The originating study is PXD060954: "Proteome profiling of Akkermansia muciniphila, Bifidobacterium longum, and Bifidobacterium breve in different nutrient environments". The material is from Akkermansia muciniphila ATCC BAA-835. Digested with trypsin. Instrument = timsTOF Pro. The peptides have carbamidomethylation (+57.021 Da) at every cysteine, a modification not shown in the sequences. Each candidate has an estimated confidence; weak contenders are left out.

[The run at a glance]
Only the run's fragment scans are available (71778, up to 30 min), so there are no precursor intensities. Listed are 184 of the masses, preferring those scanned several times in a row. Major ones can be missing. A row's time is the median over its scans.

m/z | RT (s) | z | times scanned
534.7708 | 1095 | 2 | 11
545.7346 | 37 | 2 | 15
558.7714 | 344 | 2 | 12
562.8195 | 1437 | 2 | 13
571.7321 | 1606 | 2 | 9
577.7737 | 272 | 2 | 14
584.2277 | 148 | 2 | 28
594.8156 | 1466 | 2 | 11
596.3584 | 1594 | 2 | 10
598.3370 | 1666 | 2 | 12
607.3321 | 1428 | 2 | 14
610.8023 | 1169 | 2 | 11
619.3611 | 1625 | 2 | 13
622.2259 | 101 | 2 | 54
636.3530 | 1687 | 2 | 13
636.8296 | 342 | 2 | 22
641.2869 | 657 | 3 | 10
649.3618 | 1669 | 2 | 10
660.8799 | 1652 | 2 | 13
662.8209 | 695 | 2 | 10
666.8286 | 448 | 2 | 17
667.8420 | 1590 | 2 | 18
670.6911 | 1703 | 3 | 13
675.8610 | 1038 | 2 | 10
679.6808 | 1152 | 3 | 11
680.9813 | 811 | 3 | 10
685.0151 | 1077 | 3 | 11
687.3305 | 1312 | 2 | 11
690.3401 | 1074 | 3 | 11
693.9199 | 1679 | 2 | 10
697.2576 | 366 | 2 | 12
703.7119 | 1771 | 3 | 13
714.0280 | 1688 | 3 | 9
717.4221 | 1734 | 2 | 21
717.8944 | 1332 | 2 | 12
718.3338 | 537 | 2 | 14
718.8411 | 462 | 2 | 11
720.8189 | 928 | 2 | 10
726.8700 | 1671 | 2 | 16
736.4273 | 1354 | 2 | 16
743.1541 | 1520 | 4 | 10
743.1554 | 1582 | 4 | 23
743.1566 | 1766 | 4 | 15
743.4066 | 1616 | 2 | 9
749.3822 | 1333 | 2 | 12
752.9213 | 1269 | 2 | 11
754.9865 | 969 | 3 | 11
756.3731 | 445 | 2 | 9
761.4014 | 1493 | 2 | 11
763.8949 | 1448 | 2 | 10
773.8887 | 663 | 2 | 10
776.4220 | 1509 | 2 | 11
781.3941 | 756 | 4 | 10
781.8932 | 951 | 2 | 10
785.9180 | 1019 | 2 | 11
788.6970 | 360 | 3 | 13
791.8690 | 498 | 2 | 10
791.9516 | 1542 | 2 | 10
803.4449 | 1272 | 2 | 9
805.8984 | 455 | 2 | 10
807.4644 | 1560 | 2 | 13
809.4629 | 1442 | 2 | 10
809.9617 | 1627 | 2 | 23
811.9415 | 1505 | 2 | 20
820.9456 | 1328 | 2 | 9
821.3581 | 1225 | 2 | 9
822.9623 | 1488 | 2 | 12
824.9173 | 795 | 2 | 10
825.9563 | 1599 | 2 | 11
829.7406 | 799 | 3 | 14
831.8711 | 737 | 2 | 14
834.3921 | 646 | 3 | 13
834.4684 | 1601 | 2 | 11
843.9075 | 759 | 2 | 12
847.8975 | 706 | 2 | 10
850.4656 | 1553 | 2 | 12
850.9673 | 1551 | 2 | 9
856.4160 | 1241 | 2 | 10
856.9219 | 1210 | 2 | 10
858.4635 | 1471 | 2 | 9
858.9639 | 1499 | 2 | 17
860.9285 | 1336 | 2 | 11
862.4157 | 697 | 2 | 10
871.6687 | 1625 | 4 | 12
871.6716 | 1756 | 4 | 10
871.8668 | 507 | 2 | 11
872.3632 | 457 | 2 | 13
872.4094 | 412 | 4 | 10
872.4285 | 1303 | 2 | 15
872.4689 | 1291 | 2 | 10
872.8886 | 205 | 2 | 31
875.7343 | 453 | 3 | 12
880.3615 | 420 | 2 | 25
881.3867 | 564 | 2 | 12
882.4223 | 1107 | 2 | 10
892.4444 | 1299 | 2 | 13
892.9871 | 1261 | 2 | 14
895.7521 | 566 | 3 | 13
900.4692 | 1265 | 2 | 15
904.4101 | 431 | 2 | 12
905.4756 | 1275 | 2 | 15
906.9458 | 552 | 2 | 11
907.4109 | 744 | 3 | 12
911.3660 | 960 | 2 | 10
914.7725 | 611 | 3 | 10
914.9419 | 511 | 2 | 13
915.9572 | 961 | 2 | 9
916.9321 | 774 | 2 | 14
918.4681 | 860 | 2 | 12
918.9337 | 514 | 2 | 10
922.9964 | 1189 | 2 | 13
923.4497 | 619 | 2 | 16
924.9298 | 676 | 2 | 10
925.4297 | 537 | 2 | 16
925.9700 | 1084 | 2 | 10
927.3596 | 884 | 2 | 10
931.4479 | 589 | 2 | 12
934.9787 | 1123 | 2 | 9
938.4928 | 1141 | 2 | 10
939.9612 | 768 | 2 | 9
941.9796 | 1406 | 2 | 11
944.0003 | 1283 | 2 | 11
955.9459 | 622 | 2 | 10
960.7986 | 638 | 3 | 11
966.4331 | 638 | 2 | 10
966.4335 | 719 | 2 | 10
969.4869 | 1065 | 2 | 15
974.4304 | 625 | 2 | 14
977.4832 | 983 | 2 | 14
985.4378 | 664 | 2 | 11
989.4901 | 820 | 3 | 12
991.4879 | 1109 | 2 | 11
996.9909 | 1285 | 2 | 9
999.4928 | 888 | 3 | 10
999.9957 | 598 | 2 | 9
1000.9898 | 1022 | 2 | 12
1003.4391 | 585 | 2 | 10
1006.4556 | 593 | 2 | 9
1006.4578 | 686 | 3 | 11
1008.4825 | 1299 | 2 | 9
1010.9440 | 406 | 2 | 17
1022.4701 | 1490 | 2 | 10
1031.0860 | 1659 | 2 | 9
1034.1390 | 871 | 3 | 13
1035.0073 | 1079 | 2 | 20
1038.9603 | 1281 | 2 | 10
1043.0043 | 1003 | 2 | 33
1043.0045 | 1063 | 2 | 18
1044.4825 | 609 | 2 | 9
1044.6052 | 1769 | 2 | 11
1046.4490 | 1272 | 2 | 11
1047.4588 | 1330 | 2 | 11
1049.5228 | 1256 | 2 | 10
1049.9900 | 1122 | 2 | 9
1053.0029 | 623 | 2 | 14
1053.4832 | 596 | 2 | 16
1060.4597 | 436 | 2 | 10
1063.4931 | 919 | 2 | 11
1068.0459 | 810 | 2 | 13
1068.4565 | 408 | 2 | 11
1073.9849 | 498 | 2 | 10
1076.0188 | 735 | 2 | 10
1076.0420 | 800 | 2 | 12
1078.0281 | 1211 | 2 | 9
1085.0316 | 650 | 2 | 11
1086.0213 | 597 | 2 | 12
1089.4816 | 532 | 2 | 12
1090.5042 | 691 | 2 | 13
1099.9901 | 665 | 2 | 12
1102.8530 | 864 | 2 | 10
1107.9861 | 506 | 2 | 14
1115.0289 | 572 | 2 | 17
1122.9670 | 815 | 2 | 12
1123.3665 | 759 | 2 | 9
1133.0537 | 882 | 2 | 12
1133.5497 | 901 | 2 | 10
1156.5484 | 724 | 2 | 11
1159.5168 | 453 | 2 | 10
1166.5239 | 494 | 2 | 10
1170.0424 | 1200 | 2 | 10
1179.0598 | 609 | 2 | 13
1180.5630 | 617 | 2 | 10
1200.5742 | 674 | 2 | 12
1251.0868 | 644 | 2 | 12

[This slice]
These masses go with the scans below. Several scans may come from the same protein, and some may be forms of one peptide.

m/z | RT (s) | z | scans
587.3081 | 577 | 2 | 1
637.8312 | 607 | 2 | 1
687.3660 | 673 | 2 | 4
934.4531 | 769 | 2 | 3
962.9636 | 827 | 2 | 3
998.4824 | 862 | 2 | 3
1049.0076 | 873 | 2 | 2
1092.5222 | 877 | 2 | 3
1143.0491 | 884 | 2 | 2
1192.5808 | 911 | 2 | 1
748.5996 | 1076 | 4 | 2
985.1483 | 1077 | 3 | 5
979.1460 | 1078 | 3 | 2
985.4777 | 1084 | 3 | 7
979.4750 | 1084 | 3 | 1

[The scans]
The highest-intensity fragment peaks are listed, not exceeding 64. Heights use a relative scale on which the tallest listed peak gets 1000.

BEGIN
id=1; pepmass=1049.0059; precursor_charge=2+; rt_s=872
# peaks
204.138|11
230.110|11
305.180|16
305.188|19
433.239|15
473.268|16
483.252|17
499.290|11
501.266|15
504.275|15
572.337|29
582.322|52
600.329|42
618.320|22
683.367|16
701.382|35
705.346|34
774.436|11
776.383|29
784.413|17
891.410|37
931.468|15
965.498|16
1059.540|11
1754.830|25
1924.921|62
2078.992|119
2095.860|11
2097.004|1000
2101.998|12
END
Explained peaks: y2 = 204.138, y3 = 305.180, y4 = 433.239, y5 = 504.275, y6 = 618.320, y7 = 705.346, y8 = 776.383, y9 = 891.410, y17 = 1754.830, y19 = 1924.921, b3 = 230.110, b6 = 501.266, b7 = 600.329, b8 = 701.382, b10 = 931.468, b11 = 1059.540, b6-H2O = 483.252, b7-H2O = 582.322, b8-H2O = 683.367, b9-H2O = 784.413, a6 = 473.268, a7 = 572.337, precursor = 2097.004
Sequence: TAGIGTVTTEQFDASNAQTGK (99%)
From: Outer membrane autotransporter barrel domain protein (Amuc_0687, B2UPY9)

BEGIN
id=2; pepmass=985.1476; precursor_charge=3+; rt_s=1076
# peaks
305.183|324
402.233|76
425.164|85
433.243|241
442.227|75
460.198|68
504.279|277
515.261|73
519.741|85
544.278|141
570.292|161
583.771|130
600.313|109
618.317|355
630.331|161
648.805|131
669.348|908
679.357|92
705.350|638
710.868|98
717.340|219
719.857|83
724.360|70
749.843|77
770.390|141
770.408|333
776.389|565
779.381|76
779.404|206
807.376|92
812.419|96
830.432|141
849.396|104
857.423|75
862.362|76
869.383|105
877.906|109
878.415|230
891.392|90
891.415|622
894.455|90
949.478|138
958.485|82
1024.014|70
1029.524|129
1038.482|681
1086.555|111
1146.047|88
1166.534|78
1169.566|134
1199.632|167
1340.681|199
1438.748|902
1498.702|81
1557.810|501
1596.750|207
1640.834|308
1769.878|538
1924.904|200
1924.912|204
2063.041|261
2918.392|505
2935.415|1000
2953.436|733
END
Relative to scan 1, this peptide measures about 856.42 Da heavier. The peaks in common include that scan's y3, y4, y5, y6, y7, y8, y9 and y19. Shifted by that mass: scan 1's b3 to 1086.555 (b12 here), b8 to 1557.810 (b17 here).
Explained peaks: y3 = 305.183, y4 = 433.243, y5 = 504.279, y6 = 618.317, y7 = 705.350, y8 = 776.389, y9 = 891.415, y10 = 1038.482, y10²⁺ = 519.741, y11 = 1166.534, y11²⁺ = 583.771, y15 = 1596.750, y16²⁺ = 849.396, y17²⁺ = 877.906, y19 = 1924.912, b6 = 570.292, b7 = 669.348, b8 = 770.408, b9 = 857.423, b10 = 958.485, b11 = 1029.524, b12 = 1086.555, b13 = 1199.632, b17 = 1557.810, b21 = 2063.041, y6-H2O = 600.313, y17-NH3²⁺ = 869.383, b15-NH3 = 1340.681, b16-H2O = 1438.748, b18-H2O = 1640.834, b19-H2O = 1769.878, precursor = 2953.436
Sequence: VALNGDVTSTAGIGTVTTEQFDASNAQTGK (99%)
From: Outer membrane autotransporter barrel domain protein (Amuc_0687, B2UPY9)

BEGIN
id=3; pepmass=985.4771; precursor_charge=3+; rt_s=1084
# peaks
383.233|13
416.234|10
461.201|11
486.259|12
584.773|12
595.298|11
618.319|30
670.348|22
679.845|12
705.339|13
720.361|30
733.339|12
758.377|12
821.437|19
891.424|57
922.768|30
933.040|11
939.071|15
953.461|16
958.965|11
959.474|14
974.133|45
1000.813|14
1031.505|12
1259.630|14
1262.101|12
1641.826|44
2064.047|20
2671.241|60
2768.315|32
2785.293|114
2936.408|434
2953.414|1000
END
Compared with scan 2, this peptide measures about 0.99 Da heavier. Shared peaks include that scan's y6, y7 and y9. Shifted by that mass: that scan's b7 to 670.348, b10 to 959.474, b21 to 2064.047.
Explained peaks: y6 = 618.319, y7 = 705.339, y9 = 891.424, y27 = 2671.241, b7 = 670.348, b10 = 959.474, b21 = 2064.047, y5-H2O = 486.259, y8-H2O = 758.377, b18-H2O = 1641.826
Sequence: VALN(deam)GDVTSTAGIGTVTTEQFDASNAQTGK (55%); other (45%)
From: Outer membrane autotransporter barrel domain protein (Amuc_0687, B2UPY9), if the peptide is right

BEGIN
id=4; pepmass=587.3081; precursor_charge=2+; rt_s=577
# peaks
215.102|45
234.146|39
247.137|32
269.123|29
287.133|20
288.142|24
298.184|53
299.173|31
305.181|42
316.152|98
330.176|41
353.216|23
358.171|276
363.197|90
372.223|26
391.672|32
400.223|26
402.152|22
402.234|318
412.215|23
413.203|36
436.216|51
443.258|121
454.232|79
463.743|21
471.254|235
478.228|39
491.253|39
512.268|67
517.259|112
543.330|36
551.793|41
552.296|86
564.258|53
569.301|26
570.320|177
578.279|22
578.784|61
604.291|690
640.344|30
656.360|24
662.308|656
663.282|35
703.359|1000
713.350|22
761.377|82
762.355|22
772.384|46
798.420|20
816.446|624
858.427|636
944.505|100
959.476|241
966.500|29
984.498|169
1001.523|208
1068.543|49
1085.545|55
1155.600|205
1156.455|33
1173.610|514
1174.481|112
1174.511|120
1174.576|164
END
Explained peaks: y2 = 234.146, y3 = 305.181, y4 = 402.234, y5 = 517.259, y6 = 604.291, y7 = 703.359, y8 = 816.446, y9 = 944.505, y10 = 1001.523, y11²⁺ = 551.793, b4 = 358.171, b5 = 471.254, b6 = 570.320, b8 = 772.384, y9-H2O²⁺ = 463.743, y10-NH3 = 984.498, y11-NH3 = 1085.545, b5-NH3 = 454.232, a4 = 330.176, a5 = 443.258, precursor = 1173.610, int TGQ-H2O = 269.123, int TGQ = 287.133, int GQI = 299.173
Sequence: ATGQIVSDPASK (99%)
From: Outer membrane autotransporter barrel domain protein (Amuc_0687, B2UPY9)

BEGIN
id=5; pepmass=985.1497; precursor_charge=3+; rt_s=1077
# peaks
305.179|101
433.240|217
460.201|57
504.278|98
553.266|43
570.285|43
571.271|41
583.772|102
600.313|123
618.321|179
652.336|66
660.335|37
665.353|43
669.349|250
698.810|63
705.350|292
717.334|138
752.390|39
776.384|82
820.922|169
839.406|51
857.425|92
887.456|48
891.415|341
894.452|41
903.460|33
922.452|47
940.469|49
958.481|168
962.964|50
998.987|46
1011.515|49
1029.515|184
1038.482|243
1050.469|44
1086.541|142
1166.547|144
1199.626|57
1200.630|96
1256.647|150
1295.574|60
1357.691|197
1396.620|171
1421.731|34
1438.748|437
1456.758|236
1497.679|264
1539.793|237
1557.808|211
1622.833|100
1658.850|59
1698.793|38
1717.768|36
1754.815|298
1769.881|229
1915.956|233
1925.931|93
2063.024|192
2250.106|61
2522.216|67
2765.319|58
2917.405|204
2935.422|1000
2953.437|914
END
Same precursor as scan 2 and at about the same time. Shared peaks include that scan's y5, y6, y7, y8, y9, y10, y11 and y11²⁺.
Explained peaks: y3 = 305.179, y4 = 433.240, y5 = 504.278, y6 = 618.321, y7 = 705.350, y8 = 776.384, y9 = 891.415, y10 = 1038.482, y11 = 1166.547, y11²⁺ = 583.772, y12 = 1295.574, y13 = 1396.620, y13²⁺ = 698.810, y14 = 1497.679, y17 = 1754.815, y19²⁺ = 962.964, b6 = 570.285, b7 = 669.349, b9 = 857.425, b10 = 958.481, b11 = 1029.515, b12 = 1086.541, b13 = 1199.626, b14 = 1256.647, b15 = 1357.691, b16 = 1456.758, b17 = 1557.808, b18 = 1658.850, b20 = 1915.956, b21 = 2063.024, y6-H2O = 600.313, y28-H2O = 2765.319, b6-NH3 = 553.266, b7-NH3 = 652.336, b8-H2O = 752.390, b10-H2O = 940.469, b11-H2O = 1011.515, b16-H2O = 1438.748, b17-H2O = 1539.793, b19-H2O = 1769.881, precursor = 2953.437, int TTEQ = 460.201
Sequence: VALNGDVTSTAGIGTVTTEQFDASNAQTGK (99%)
From: Outer membrane autotransporter barrel domain protein (Amuc_0687, B2UPY9)

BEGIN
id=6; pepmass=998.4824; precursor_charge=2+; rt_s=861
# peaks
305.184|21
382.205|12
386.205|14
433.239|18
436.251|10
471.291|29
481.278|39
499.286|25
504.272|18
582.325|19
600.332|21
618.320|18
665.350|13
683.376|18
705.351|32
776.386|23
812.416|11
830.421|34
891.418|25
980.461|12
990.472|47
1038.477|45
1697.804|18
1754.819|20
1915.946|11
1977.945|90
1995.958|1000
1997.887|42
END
Relative to scan 1, the neutral mass is about 101.05 Da lighter. Shared peaks include that scan's y3, y4, y5, y6, y7, y8, y9 and y17. Shifted by that mass: scan 1's b7 to 499.286 (b6 here), b8 to 600.332 (b7 here), b10 to 830.421 (b9 here).
Explained peaks: y3 = 305.184, y4 = 433.239, y5 = 504.272, y6 = 618.320, y7 = 705.351, y8 = 776.386, y9 = 891.418, y10 = 1038.477, y16 = 1697.804, y17 = 1754.819, b6 = 499.286, b7 = 600.332, b9 = 830.421, b5-H2O = 382.205, b6-H2O = 481.278, b7-H2O = 582.325, b8-H2O = 683.376, b9-H2O = 812.416, a6 = 471.291, precursor = 1995.958
Sequence: AGIGTVTTEQFDASNAQTGK (99%)
From: Outer membrane autotransporter barrel domain protein (Amuc_0687, B2UPY9)

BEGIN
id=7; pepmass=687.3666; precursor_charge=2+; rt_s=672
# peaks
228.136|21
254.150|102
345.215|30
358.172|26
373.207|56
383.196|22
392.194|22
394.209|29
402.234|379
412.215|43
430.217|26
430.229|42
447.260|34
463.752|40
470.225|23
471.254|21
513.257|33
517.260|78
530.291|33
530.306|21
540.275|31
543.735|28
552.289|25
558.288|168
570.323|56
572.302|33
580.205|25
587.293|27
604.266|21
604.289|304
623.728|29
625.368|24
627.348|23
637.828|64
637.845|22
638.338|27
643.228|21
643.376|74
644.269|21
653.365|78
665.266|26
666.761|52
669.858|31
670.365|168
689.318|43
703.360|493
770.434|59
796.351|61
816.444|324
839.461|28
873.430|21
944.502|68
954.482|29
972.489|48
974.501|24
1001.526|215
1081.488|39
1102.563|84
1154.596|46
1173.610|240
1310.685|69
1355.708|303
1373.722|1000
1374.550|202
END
Relative to scan 4, the neutral mass is about 200.12 Da heavier. Recurring here: that scan's y4, y5, y6, y7, y8, y9 and y10. Moved by the same mass: that scan's b4 to 558.288 (b6 here), b6 to 770.434 (b8 here), b8 to 972.489 (b10 here).
Explained peaks: y4 = 402.234, y5 = 517.260, y6 = 604.289, y7 = 703.360, y8 = 816.444, y9 = 944.502, y10 = 1001.526, y11 = 1102.563, y12 = 1173.610, y13²⁺ = 637.828, b4 = 373.207, b5 = 430.229, b6 = 558.288, b8 = 770.434, b10 = 972.489, y9-H2O²⁺ = 463.752, b3-H2O = 254.150, b5-H2O = 412.215, b6-H2O = 540.275, b7-H2O = 653.365, b9-H2O = 839.461, b10-H2O = 954.482, a4 = 345.215, a6 = 530.291, precursor = 1373.722, int ATGQ = 358.172
Sequence: VTATGQIVSDPASK (99%)
From: Outer membrane autotransporter barrel domain protein (Amuc_0687, B2UPY9)

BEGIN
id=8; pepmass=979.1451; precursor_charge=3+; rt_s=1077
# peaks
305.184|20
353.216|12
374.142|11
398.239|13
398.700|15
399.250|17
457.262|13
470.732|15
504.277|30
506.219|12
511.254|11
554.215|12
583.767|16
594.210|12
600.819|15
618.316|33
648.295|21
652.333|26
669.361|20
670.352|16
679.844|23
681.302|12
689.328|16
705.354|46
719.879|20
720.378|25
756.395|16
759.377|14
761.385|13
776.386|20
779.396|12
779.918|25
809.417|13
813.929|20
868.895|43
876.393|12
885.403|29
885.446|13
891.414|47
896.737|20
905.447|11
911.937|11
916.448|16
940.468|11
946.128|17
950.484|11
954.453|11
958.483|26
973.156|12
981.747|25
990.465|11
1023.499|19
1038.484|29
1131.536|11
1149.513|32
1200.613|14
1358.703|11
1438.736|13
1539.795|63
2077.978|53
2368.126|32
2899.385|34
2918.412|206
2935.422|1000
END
Against scan 2, the neutral mass is about 18.01 Da lighter. Recurring here: scan 2's y3, y5, y6, y7, y8, y9, y10 and y11²⁺. Moved by the same mass, divided by the ion's charge: scan 2's b17 to 1539.795, y17²⁺ to 868.895.
Explained peaks: y3 = 305.184, y5 = 504.277, y6 = 618.316, y7 = 705.354, y8 = 776.386, y9 = 891.414, y10 = 1038.484, y11²⁺ = 583.767, y12²⁺ = 648.295, y17²⁺ = 868.895, y29³⁺ = 946.128, b4 = 398.239, b7 = 669.361, b10 = 958.483, b16 = 1438.736, b17 = 1539.795, y11-NH3 = 1149.513, y18-H2O²⁺ = 916.448, b7-NH3 = 652.333, b10-H2O = 940.468, precursor-H2O³⁺ = 973.156, precursor = 2935.422, int IGT(-h2o)V = 353.216
Sequence: VALNGDVTSTAGIGT(-h2o)VTTEQFDASNAQTGK (65%); VALNGDVTSTAGIGTVTT(-h2o)EQFDASNAQTGK (5%); VALNGDVTSTAGIGTVT(-h2o)TEQFDASNAQTGK (5%); other (25%)
Localization is not certain.
From: Outer membrane autotransporter barrel domain protein (Amuc_0687, B2UPY9), if the peptide is right

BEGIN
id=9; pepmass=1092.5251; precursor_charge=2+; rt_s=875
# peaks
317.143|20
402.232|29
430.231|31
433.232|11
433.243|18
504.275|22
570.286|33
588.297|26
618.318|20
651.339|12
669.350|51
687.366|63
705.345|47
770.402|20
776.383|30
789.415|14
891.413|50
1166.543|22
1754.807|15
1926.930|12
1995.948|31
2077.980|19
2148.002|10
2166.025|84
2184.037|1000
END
Compared with scan 1, the neutral mass is about 87.04 Da heavier. The peaks in common include scan 1's y4, y5, y6, y7, y8, y9 and y17. Moved by the same mass: that scan's b3 to 317.143 (b4 here), b6 to 588.297 (b7 here), b7 to 687.366 (b8 here).
Explained peaks: y4 = 433.243, y5 = 504.275, y6 = 618.318, y7 = 705.345, y8 = 776.383, y9 = 891.413, y11 = 1166.543, y17 = 1754.807, y20 = 1995.948, b4 = 317.143, b5 = 430.231, b7 = 588.297, b8 = 687.366, b7-H2O = 570.286, b8-H2O = 669.350, b9-H2O = 770.402, a5 = 402.232, precursor = 2184.037
Sequence: STAGIGTVTTEQFDASNAQTGK (99%)
From: Outer membrane autotransporter barrel domain protein (Amuc_0687, B2UPY9)

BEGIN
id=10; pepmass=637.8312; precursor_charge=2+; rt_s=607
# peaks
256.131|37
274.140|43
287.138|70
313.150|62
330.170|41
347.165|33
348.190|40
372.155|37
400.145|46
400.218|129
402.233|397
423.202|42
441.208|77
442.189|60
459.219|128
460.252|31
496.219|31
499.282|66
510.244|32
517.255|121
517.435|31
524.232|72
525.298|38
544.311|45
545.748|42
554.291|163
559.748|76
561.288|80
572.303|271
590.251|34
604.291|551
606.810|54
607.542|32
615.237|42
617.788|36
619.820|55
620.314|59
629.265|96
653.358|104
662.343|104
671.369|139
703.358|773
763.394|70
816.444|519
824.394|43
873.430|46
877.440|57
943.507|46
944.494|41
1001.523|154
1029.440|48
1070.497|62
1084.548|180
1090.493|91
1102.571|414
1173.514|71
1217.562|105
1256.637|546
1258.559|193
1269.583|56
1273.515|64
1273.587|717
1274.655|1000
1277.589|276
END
Compared with scan 7, this peptide measures about 99.07 Da lighter. Shared peaks include that scan's y4, y5, y6, y7, y8, y9, y10 and y11. Shifted by that mass: scan 7's b4 to 274.140 (b3 here), b6 to 459.219 (b5 here), b8 to 671.369 (b7 here), b10 to 873.430 (b9 here).
Explained peaks: y4 = 402.233, y5 = 517.255, y6 = 604.291, y7 = 703.358, y8 = 816.444, y9 = 944.494, y10 = 1001.523, y11 = 1102.571, b3 = 274.140, b5 = 459.219, b6 = 572.303, b7 = 671.369, b9 = 873.430, y11-H2O = 1084.548, b3-H2O = 256.131, b4-H2O = 313.150, b5-H2O = 441.208, b5-NH3 = 442.189, b6-H2O = 554.291, b7-H2O = 653.358, a6 = 544.311, precursor = 1274.655, int TGQI = 400.218
Sequence: TATGQIVSDPASK (99%)
From: Outer membrane autotransporter barrel domain protein (Amuc_0687, B2UPY9)

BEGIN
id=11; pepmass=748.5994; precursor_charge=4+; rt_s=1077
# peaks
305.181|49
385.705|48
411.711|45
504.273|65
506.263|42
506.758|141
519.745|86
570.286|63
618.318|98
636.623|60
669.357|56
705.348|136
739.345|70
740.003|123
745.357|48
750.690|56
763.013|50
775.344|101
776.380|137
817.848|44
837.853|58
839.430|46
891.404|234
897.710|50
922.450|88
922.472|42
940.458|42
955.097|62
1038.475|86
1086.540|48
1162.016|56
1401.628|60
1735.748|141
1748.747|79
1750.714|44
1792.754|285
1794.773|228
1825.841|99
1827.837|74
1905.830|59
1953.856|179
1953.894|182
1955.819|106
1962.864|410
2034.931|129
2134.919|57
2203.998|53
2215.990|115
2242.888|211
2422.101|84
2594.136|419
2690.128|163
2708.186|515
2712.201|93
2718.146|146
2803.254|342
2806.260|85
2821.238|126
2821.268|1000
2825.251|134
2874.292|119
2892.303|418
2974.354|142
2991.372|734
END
Relative to scan 5, the neutral mass is about 37.94 Da heavier. The peaks in common include that scan's b12, y3, y5, y6, y7, y8, y9 and y10. Moved by the same mass: that scan's b20 to 1953.894, y17 to 1792.754.
Explained peaks: y3 = 305.181, y5 = 504.273, y6 = 618.318, y7 = 705.348, y8 = 776.380, y9 = 891.404, y10 = 1038.475, y10²⁺ = 519.745, y15²⁺ = 817.848, y16 = 1735.748, y17 = 1792.754, y18 = 1905.830, y19 = 1962.864, y23²⁺ = 1162.016, y24 = 2422.101, y26 = 2594.136, y27 = 2708.186, y28 = 2821.268, y29 = 2892.303, b6 = 570.286, b7 = 669.357, b12 = 1086.540, b19 = 1825.841, b20 = 1953.894, b22 = 2215.990, y28-H2O = 2803.254, y29-H2O = 2874.292, b9-H2O = 839.430, b10-H2O = 940.458, precursor = 2991.372
Sequence: VALNGDVTSTAGIGTVTTEQFDASNAQTGK + a calcium ion in place of two protons (+37.947 Da) (site open) (90%)
From: Outer membrane autotransporter barrel domain protein (Amuc_0687, B2UPY9)

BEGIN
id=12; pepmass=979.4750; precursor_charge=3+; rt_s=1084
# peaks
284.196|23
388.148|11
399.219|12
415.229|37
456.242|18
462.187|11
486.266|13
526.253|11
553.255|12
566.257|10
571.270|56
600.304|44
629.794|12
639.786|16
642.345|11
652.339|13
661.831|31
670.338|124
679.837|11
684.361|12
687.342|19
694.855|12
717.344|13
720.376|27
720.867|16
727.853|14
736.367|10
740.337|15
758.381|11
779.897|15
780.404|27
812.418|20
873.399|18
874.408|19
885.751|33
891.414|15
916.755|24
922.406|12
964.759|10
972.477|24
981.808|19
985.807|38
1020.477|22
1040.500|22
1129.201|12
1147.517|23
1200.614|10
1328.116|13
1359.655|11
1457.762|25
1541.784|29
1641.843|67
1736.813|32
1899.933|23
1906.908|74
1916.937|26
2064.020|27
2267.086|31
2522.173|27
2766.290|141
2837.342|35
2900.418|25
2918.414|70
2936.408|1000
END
Explained peaks: y9 = 891.414, y28 = 2766.290, y29 = 2837.342, b3 = 284.196, b6 = 553.255, b7 = 652.339, b18 = 1641.843, y4-H2O = 415.229, y5-H2O = 486.266, y6-H2O = 600.304, y7-H2O = 687.342, y8-H2O = 758.381, y9-H2O = 873.399, y10-H2O = 1020.477, y12-NH3²⁺ = 639.786, y14-H2O²⁺ = 740.337, y17-H2O = 1736.813, y19-H2O = 1906.908, y21-NH3²⁺ = 1040.500, y23-H2O = 2267.086, precursor = 2936.408, int DASN = 388.148, y9-H2O M+1 = 874.408
Sequence: VALN(-nh3)GDVTSTAGIGTVTTEQFDASNAQTGK (35%); other (65%)
From: Outer membrane autotransporter barrel domain protein (Amuc_0687, B2UPY9), if the peptide is right

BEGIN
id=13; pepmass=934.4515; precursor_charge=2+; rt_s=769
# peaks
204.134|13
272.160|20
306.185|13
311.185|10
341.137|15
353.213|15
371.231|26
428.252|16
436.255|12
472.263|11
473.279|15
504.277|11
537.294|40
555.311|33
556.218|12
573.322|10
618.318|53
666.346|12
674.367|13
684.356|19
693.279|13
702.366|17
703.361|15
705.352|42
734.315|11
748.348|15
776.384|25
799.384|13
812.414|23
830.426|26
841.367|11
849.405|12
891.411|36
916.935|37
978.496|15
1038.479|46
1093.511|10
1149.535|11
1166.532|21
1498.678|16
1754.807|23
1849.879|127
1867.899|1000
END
Relative to scan 6, the neutral mass is about 128.06 Da lighter. Shared peaks include that scan's y5, y6, y7, y8, y9, y10 and y17. Moved by the same mass: that scan's b6 to 371.231 (b4 here), b9 to 702.366 (b7 here).
Explained peaks: y2 = 204.134, y5 = 504.277, y6 = 618.318, y7 = 705.352, y8 = 776.384, y9 = 891.411, y10 = 1038.479, y11 = 1166.532, y16²⁺ = 849.405, y17 = 1754.807, b3 = 272.160, b4 = 371.231, b6 = 573.322, b7 = 702.366, b8 = 830.426, b4-H2O = 353.213, b6-H2O = 555.311, b7-H2O = 684.356, b8-H2O = 812.414, a7 = 674.367, precursor = 1867.899
Sequence: IGTVTTEQFDASNAQTGK (99%)
From: Outer membrane autotransporter barrel domain protein (Amuc_0687, B2UPY9)

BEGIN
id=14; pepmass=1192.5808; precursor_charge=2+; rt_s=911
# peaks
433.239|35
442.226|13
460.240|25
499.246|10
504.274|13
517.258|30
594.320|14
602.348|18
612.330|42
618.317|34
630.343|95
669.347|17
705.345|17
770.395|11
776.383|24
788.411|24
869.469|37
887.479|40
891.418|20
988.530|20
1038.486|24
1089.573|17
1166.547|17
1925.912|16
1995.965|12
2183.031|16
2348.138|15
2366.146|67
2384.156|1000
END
Against scan 9, the neutral mass is about 200.11 Da heavier. Recurring here: that scan's y4, y5, y6, y7, y8, y9, y11 and y20. Moved by the same mass: scan 9's b4 to 517.258 (b6 here), b5 to 630.343 (b7 here), b7 to 788.411 (b9 here), b8 to 887.479 (b10 here).
Explained peaks: y4 = 433.239, y5 = 504.274, y6 = 618.317, y7 = 705.345, y8 = 776.383, y9 = 891.418, y10 = 1038.486, y11 = 1166.547, y20 = 1995.965, b5 = 460.240, b6 = 517.258, b7 = 630.343, b9 = 788.411, b10 = 887.479, b11 = 988.530, b12 = 1089.573, b5-H2O = 442.226, b6-H2O = 499.246, b7-H2O = 612.330, b8-H2O = 669.347, b9-H2O = 770.395, b10-H2O = 869.469, a7 = 602.348, precursor = 2384.156
Sequence: VTSTAGIGTVTTEQFDASNAQTGK (99%)
From: Outer membrane autotransporter barrel domain protein (Amuc_0687, B2UPY9)

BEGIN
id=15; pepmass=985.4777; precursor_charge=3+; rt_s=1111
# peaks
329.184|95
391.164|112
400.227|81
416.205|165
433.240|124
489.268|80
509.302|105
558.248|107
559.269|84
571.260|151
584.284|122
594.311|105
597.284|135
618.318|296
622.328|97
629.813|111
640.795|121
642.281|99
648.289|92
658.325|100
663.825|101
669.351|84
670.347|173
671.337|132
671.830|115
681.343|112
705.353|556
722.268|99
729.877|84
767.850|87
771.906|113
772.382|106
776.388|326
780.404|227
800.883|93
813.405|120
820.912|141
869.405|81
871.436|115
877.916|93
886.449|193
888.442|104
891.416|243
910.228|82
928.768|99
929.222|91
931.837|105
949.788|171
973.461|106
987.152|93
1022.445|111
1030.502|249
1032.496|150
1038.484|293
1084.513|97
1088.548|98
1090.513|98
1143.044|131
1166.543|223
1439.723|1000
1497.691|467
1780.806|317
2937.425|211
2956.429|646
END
Compared with scan 5, the neutral mass is about 0.98 Da heavier. Shared peaks include that scan's y4, y6, y7, y8, y9, y10, y11 and y14. Shifted by that mass: that scan's b7 to 670.347, b11 to 1030.502.
Explained peaks: y4 = 433.240, y6 = 618.318, y7 = 705.353, y8 = 776.388, y9 = 891.416, y10 = 1038.484, y11 = 1166.543, y12²⁺ = 648.289, y14 = 1497.691, y17²⁺ = 877.916, y23²⁺ = 1143.044, b7 = 670.347, b11 = 1030.502, y17-NH3²⁺ = 869.405, b16-H2O = 1439.723, int GIGT = 329.184
Sequence: VALN(deam)GDVTSTAGIGTVTTEQFDASNAQTGK (80%); other (20%)
From: Outer membrane autotransporter barrel domain protein (Amuc_0687, B2UPY9), if the peptide is right

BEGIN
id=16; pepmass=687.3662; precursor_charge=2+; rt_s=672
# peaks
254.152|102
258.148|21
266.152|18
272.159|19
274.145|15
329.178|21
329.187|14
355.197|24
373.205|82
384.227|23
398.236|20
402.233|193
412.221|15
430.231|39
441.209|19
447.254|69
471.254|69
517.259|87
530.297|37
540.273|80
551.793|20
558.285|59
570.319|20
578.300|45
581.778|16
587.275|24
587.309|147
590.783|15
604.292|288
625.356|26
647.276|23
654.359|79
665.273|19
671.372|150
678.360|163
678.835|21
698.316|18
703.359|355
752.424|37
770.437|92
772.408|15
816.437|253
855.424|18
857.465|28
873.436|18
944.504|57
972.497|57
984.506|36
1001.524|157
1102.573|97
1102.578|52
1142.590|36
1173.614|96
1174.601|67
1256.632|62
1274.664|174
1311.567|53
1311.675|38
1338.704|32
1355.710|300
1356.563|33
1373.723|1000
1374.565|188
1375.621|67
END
The same precursor as scan 7 and at about the same time. The peaks in common include scan 7's y5, y6, y7, y8, y9, y10, y11 and y12.
Explained peaks: y4 = 402.233, y5 = 517.259, y6 = 604.292, y7 = 703.359, y8 = 816.437, y9 = 944.504, y10 = 1001.524, y11 = 1102.573, y11²⁺ = 551.793, y12 = 1173.614, y12²⁺ = 587.309, y13 = 1274.664, b3 = 272.159, b4 = 373.205, b5 = 430.231, b6 = 558.285, b7 = 671.372, b8 = 770.437, b9 = 857.465, b10 = 972.497, y4-H2O = 384.227, y6-NH3 = 587.275, y10-NH3 = 984.506, y12-H2O²⁺ = 578.300, y13-H2O = 1256.632, b3-H2O = 254.152, b4-H2O = 355.197, b5-H2O = 412.221, b6-H2O = 540.273, b8-H2O = 752.424, precursor-H2O²⁺ = 678.360, precursor = 1373.723, int GQIV = 398.236
Sequence: VTATGQIVSDPASK (99%)
From: Outer membrane autotransporter barrel domain protein (Amuc_0687, B2UPY9)

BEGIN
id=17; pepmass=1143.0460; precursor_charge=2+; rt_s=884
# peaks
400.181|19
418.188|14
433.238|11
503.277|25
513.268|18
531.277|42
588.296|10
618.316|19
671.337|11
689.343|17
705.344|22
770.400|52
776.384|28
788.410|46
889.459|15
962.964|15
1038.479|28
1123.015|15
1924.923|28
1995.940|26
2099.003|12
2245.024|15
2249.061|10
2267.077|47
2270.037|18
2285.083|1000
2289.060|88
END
Relative to scan 14, this peptide measures about 99.07 Da lighter. The peaks in common include scan 14's y4, y6, y7, y8, y10 and y20. Shifted by that mass: that scan's b6 to 418.188 (b5 here), b7 to 531.277 (b6 here), b9 to 689.343 (b8 here), b10 to 788.410 (b9 here), b11 to 889.459 (b10 here).
Explained peaks: y4 = 433.238, y6 = 618.316, y7 = 705.344, y8 = 776.384, y10 = 1038.479, y19 = 1924.923, y19²⁺ = 962.964, y20 = 1995.940, b5 = 418.188, b6 = 531.277, b7 = 588.296, b8 = 689.343, b9 = 788.410, b10 = 889.459, b5-H2O = 400.181, b6-H2O = 513.268, b8-H2O = 671.337, b9-H2O = 770.400, a6 = 503.277, precursor = 2285.083
Sequence: TSTAGIGTVTTEQFDASNAQTGK (99%)
From: Outer membrane autotransporter barrel domain protein (Amuc_0687, B2UPY9)

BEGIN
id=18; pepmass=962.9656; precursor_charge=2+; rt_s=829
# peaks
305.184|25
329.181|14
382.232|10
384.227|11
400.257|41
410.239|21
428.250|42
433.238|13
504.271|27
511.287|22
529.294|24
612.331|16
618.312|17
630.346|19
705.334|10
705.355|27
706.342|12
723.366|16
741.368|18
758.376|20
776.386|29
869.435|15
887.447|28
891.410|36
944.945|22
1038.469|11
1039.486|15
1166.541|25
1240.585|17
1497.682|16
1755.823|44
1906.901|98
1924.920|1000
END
Relative to scan 13, the neutral mass is about 57.03 Da heavier. Shared peaks include scan 13's y5, y6, y7, y8, y9, y10 and y11. Moved by the same mass: that scan's b3 to 329.181 (b4 here), b4 to 428.250 (b5 here), b6 to 630.346 (b7 here), b8 to 887.447 (b9 here).
Explained peaks: y3 = 305.184, y4 = 433.238, y5 = 504.271, y6 = 618.312, y7 = 705.355, y8 = 776.386, y9 = 891.410, y10 = 1038.469, y11 = 1166.541, y14 = 1497.682, b4 = 329.181, b5 = 428.250, b6 = 529.294, b7 = 630.346, b9 = 887.447, y8-H2O = 758.376, b5-H2O = 410.239, b6-H2O = 511.287, b7-H2O = 612.331, b8-H2O = 741.368, b9-H2O = 869.435, a5 = 400.257, precursor = 1924.920
Sequence: GIGTVTTEQFDASNAQTGK (99%)
From: Outer membrane autotransporter barrel domain protein (Amuc_0687, B2UPY9)

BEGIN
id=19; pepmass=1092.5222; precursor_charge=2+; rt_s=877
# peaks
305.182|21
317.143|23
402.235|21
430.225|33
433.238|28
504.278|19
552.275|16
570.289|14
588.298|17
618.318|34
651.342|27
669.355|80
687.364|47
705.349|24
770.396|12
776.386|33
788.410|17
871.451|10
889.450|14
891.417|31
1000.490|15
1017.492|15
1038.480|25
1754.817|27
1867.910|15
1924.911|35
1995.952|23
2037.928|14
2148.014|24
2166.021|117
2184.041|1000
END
Same precursor as scan 9 and at about the same time. Recurring here: scan 9's y4, y5, y6, y7, y8, y9, y17 and y20.
Explained peaks: y3 = 305.182, y4 = 433.238, y5 = 504.278, y6 = 618.318, y7 = 705.349, y8 = 776.386, y9 = 891.417, y10 = 1038.480, y17 = 1754.817, y18 = 1867.910, y19 = 1924.911, y20 = 1995.952, b4 = 317.143, b5 = 430.225, b7 = 588.298, b8 = 687.364, b9 = 788.410, b10 = 889.450, b21 = 2037.928, b7-H2O = 570.289, b8-H2O = 669.355, b9-H2O = 770.396, b10-H2O = 871.451, b11-H2O = 1000.490, a5 = 402.235, precursor = 2184.041
Sequence: STAGIGTVTTEQFDASNAQTGK (99%)
From: Outer membrane autotransporter barrel domain protein (Amuc_0687, B2UPY9)

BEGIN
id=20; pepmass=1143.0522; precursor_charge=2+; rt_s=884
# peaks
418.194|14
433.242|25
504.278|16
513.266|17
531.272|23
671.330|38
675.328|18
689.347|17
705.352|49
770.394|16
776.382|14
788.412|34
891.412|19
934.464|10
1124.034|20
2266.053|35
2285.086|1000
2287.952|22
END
The same precursor as scan 17 and at about the same time. Recurring here: scan 17's b5, b6, b8, b9, y4, y7 and y8.
Explained peaks: y4 = 433.242, y5 = 504.278, y7 = 705.352, y8 = 776.382, y9 = 891.412, y18²⁺ = 934.464, b5 = 418.194, b6 = 531.272, b8 = 689.347, b9 = 788.412, b6-H2O = 513.266, b8-H2O = 671.330, b9-H2O = 770.394, precursor = 2285.086
Sequence: TSTAGIGTVTTEQFDASNAQTGK (90%)
From: Outer membrane autotransporter barrel domain protein (Amuc_0687, B2UPY9)

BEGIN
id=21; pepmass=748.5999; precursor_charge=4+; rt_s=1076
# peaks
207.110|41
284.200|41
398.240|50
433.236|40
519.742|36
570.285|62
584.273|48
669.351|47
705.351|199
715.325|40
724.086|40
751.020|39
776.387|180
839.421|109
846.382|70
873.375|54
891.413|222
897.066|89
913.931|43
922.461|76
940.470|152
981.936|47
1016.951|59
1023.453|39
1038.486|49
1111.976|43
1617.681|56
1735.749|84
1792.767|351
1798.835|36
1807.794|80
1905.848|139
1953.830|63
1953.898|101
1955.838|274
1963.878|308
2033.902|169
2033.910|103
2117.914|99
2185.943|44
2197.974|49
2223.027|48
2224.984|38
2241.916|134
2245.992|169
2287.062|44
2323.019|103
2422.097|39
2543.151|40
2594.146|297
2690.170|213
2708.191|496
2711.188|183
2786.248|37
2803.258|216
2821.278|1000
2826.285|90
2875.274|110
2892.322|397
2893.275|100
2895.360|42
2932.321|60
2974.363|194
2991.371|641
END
Same precursor as scan 11 and at about the same time. Shared peaks include scan 11's y16, y17, y18, y24, y26, y27, y28 and y29.
Explained peaks: y4 = 433.236, y7 = 705.351, y8 = 776.387, y9 = 891.413, y10 = 1038.486, y10²⁺ = 519.742, y16 = 1735.749, y17 = 1792.767, y18 = 1905.848, y19²⁺ = 981.936, y20 = 2033.910, y23 = 2323.019, y24 = 2422.097, y26 = 2594.146, y27 = 2708.191, y28 = 2821.278, y29 = 2892.322, b3 = 284.200, b4 = 398.240, b6 = 570.285, b7 = 669.351, b20 = 1953.898, b23 = 2287.062, y15-NH3 = 1617.681, y21-NH3 = 2117.914, y27-H2O = 2690.170, y28-H2O = 2803.258, y29-NH3 = 2875.274, b9-H2O = 839.421, b10-H2O = 940.470, b22-H2O = 2197.974, precursor = 2991.371
Sequence: VALNGDVTSTAGIGTVTTEQFDASNAQTGK with a calcium ion in place of two protons (+37.947 Da) (unlocalised) (90%)
From: Outer membrane autotransporter barrel domain protein (Amuc_0687, B2UPY9)

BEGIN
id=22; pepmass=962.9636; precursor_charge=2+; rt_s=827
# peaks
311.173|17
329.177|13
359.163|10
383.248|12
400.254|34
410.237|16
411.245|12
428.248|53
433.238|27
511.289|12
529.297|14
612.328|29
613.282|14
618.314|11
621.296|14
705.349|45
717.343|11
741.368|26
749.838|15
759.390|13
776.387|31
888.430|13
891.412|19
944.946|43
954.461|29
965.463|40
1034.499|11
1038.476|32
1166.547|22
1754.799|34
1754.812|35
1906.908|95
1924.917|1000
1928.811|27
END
The same precursor as scan 18 and at about the same time. The peaks in common include scan 18's b6, y4, y6, y7, y8, y9, y10 and y11.
Explained peaks: y4 = 433.238, y6 = 618.314, y7 = 705.349, y8 = 776.387, y9 = 891.412, y10 = 1038.476, y11 = 1166.547, y17 = 1754.812, b4 = 329.177, b5 = 428.248, b6 = 529.297, b8 = 759.390, b10 = 1034.499, b4-H2O = 311.173, b5-H2O = 410.237, b6-H2O = 511.289, b7-H2O = 612.328, b8-H2O = 741.368, a5 = 400.254, precursor-NH3²⁺ = 954.461, precursor = 1924.917
Sequence: GIGTVTTEQFDASNAQTGK (99%)
From: Outer membrane autotransporter barrel domain protein (Amuc_0687, B2UPY9)

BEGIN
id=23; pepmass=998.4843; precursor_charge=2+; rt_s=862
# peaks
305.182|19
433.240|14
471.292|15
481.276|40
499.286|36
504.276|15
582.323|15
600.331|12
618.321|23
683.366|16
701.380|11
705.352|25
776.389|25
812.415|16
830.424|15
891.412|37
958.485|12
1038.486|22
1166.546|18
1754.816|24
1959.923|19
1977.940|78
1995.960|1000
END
Same precursor as scan 6 and at about the same time. Recurring here: that scan's y4, y5, y6, y7, y8, y9, y10 and y17.
Explained peaks: y3 = 305.182, y4 = 433.240, y5 = 504.276, y6 = 618.321, y7 = 705.352, y8 = 776.389, y9 = 891.412, y10 = 1038.486, y11 = 1166.546, y17 = 1754.816, b6 = 499.286, b7 = 600.331, b8 = 701.380, b9 = 830.424, b10 = 958.485, b6-H2O = 481.276, b7-H2O = 582.323, b8-H2O = 683.366, b9-H2O = 812.415, a6 = 471.292, precursor = 1995.960
Sequence: AGIGTVTTEQFDASNAQTGK (99%)
From: Outer membrane autotransporter barrel domain protein (Amuc_0687, B2UPY9)

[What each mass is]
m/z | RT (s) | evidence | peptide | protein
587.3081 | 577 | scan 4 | ATGQIVSDPASK | Outer membrane autotransporter barrel domain protein (B2UPY9)
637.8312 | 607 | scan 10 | TATGQIVSDPASK | Outer membrane autotransporter barrel domain protein (B2UPY9)
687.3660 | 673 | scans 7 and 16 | VTATGQIVSDPASK | Outer membrane autotransporter barrel domain protein (B2UPY9)
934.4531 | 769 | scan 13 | IGTVTTEQFDASNAQTGK | Outer membrane autotransporter barrel domain protein (B2UPY9)
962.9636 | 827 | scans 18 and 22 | GIGTVTTEQFDASNAQTGK | Outer membrane autotransporter barrel domain protein (B2UPY9)
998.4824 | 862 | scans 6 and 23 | AGIGTVTTEQFDASNAQTGK | Outer membrane autotransporter barrel domain protein (B2UPY9)
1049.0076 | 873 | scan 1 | TAGIGTVTTEQFDASNAQTGK | Outer membrane autotransporter barrel domain protein (B2UPY9)
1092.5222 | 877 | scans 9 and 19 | STAGIGTVTTEQFDASNAQTGK | Outer membrane autotransporter barrel domain protein (B2UPY9)
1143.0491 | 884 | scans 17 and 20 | TSTAGIGTVTTEQFDASNAQTGK | Outer membrane autotransporter barrel domain protein (B2UPY9)
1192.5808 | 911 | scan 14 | VTSTAGIGTVTTEQFDASNAQTGK | Outer membrane autotransporter barrel domain protein (B2UPY9)
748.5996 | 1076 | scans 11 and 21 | VALNGDVTSTAGIGTVTTEQFDASNAQTGK + a calcium ion in place of two protons (+37.947 Da) (site open) | Outer membrane autotransporter barrel domain protein (B2UPY9)
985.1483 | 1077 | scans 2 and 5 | VALNGDVTSTAGIGTVTTEQFDASNAQTGK | Outer membrane autotransporter barrel domain protein (B2UPY9)
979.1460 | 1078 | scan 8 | VALNGDVTSTAGIGT(-h2o)VTTEQFDASNAQTGK (uncertain) | Outer membrane autotransporter barrel domain protein (B2UPY9), if the peptide is right
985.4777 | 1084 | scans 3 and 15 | VALN(deam)GDVTSTAGIGTVTTEQFDASNAQTGK (uncertain) | Outer membrane autotransporter barrel domain protein (B2UPY9), if the peptide is right
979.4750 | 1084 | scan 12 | VALN(-nh3)GDVTSTAGIGTVTTEQFDASNAQTGK (only a guess) | Outer membrane autotransporter barrel domain protein (B2UPY9), if the peptide is right

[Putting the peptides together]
- Scans 1, 2, 4, 5, 6, 7, 9, 10, 11, 13, 14, 16, 17, 18, 19, 20, 21, 22 and 23: 11 peptides of Outer membrane autotransporter barrel domain protein (Amuc_0687, B2UPY9). These scans cover residues 217-260 of its 1044 residues. Scans 3, 8, 12 and 15 may belong here too.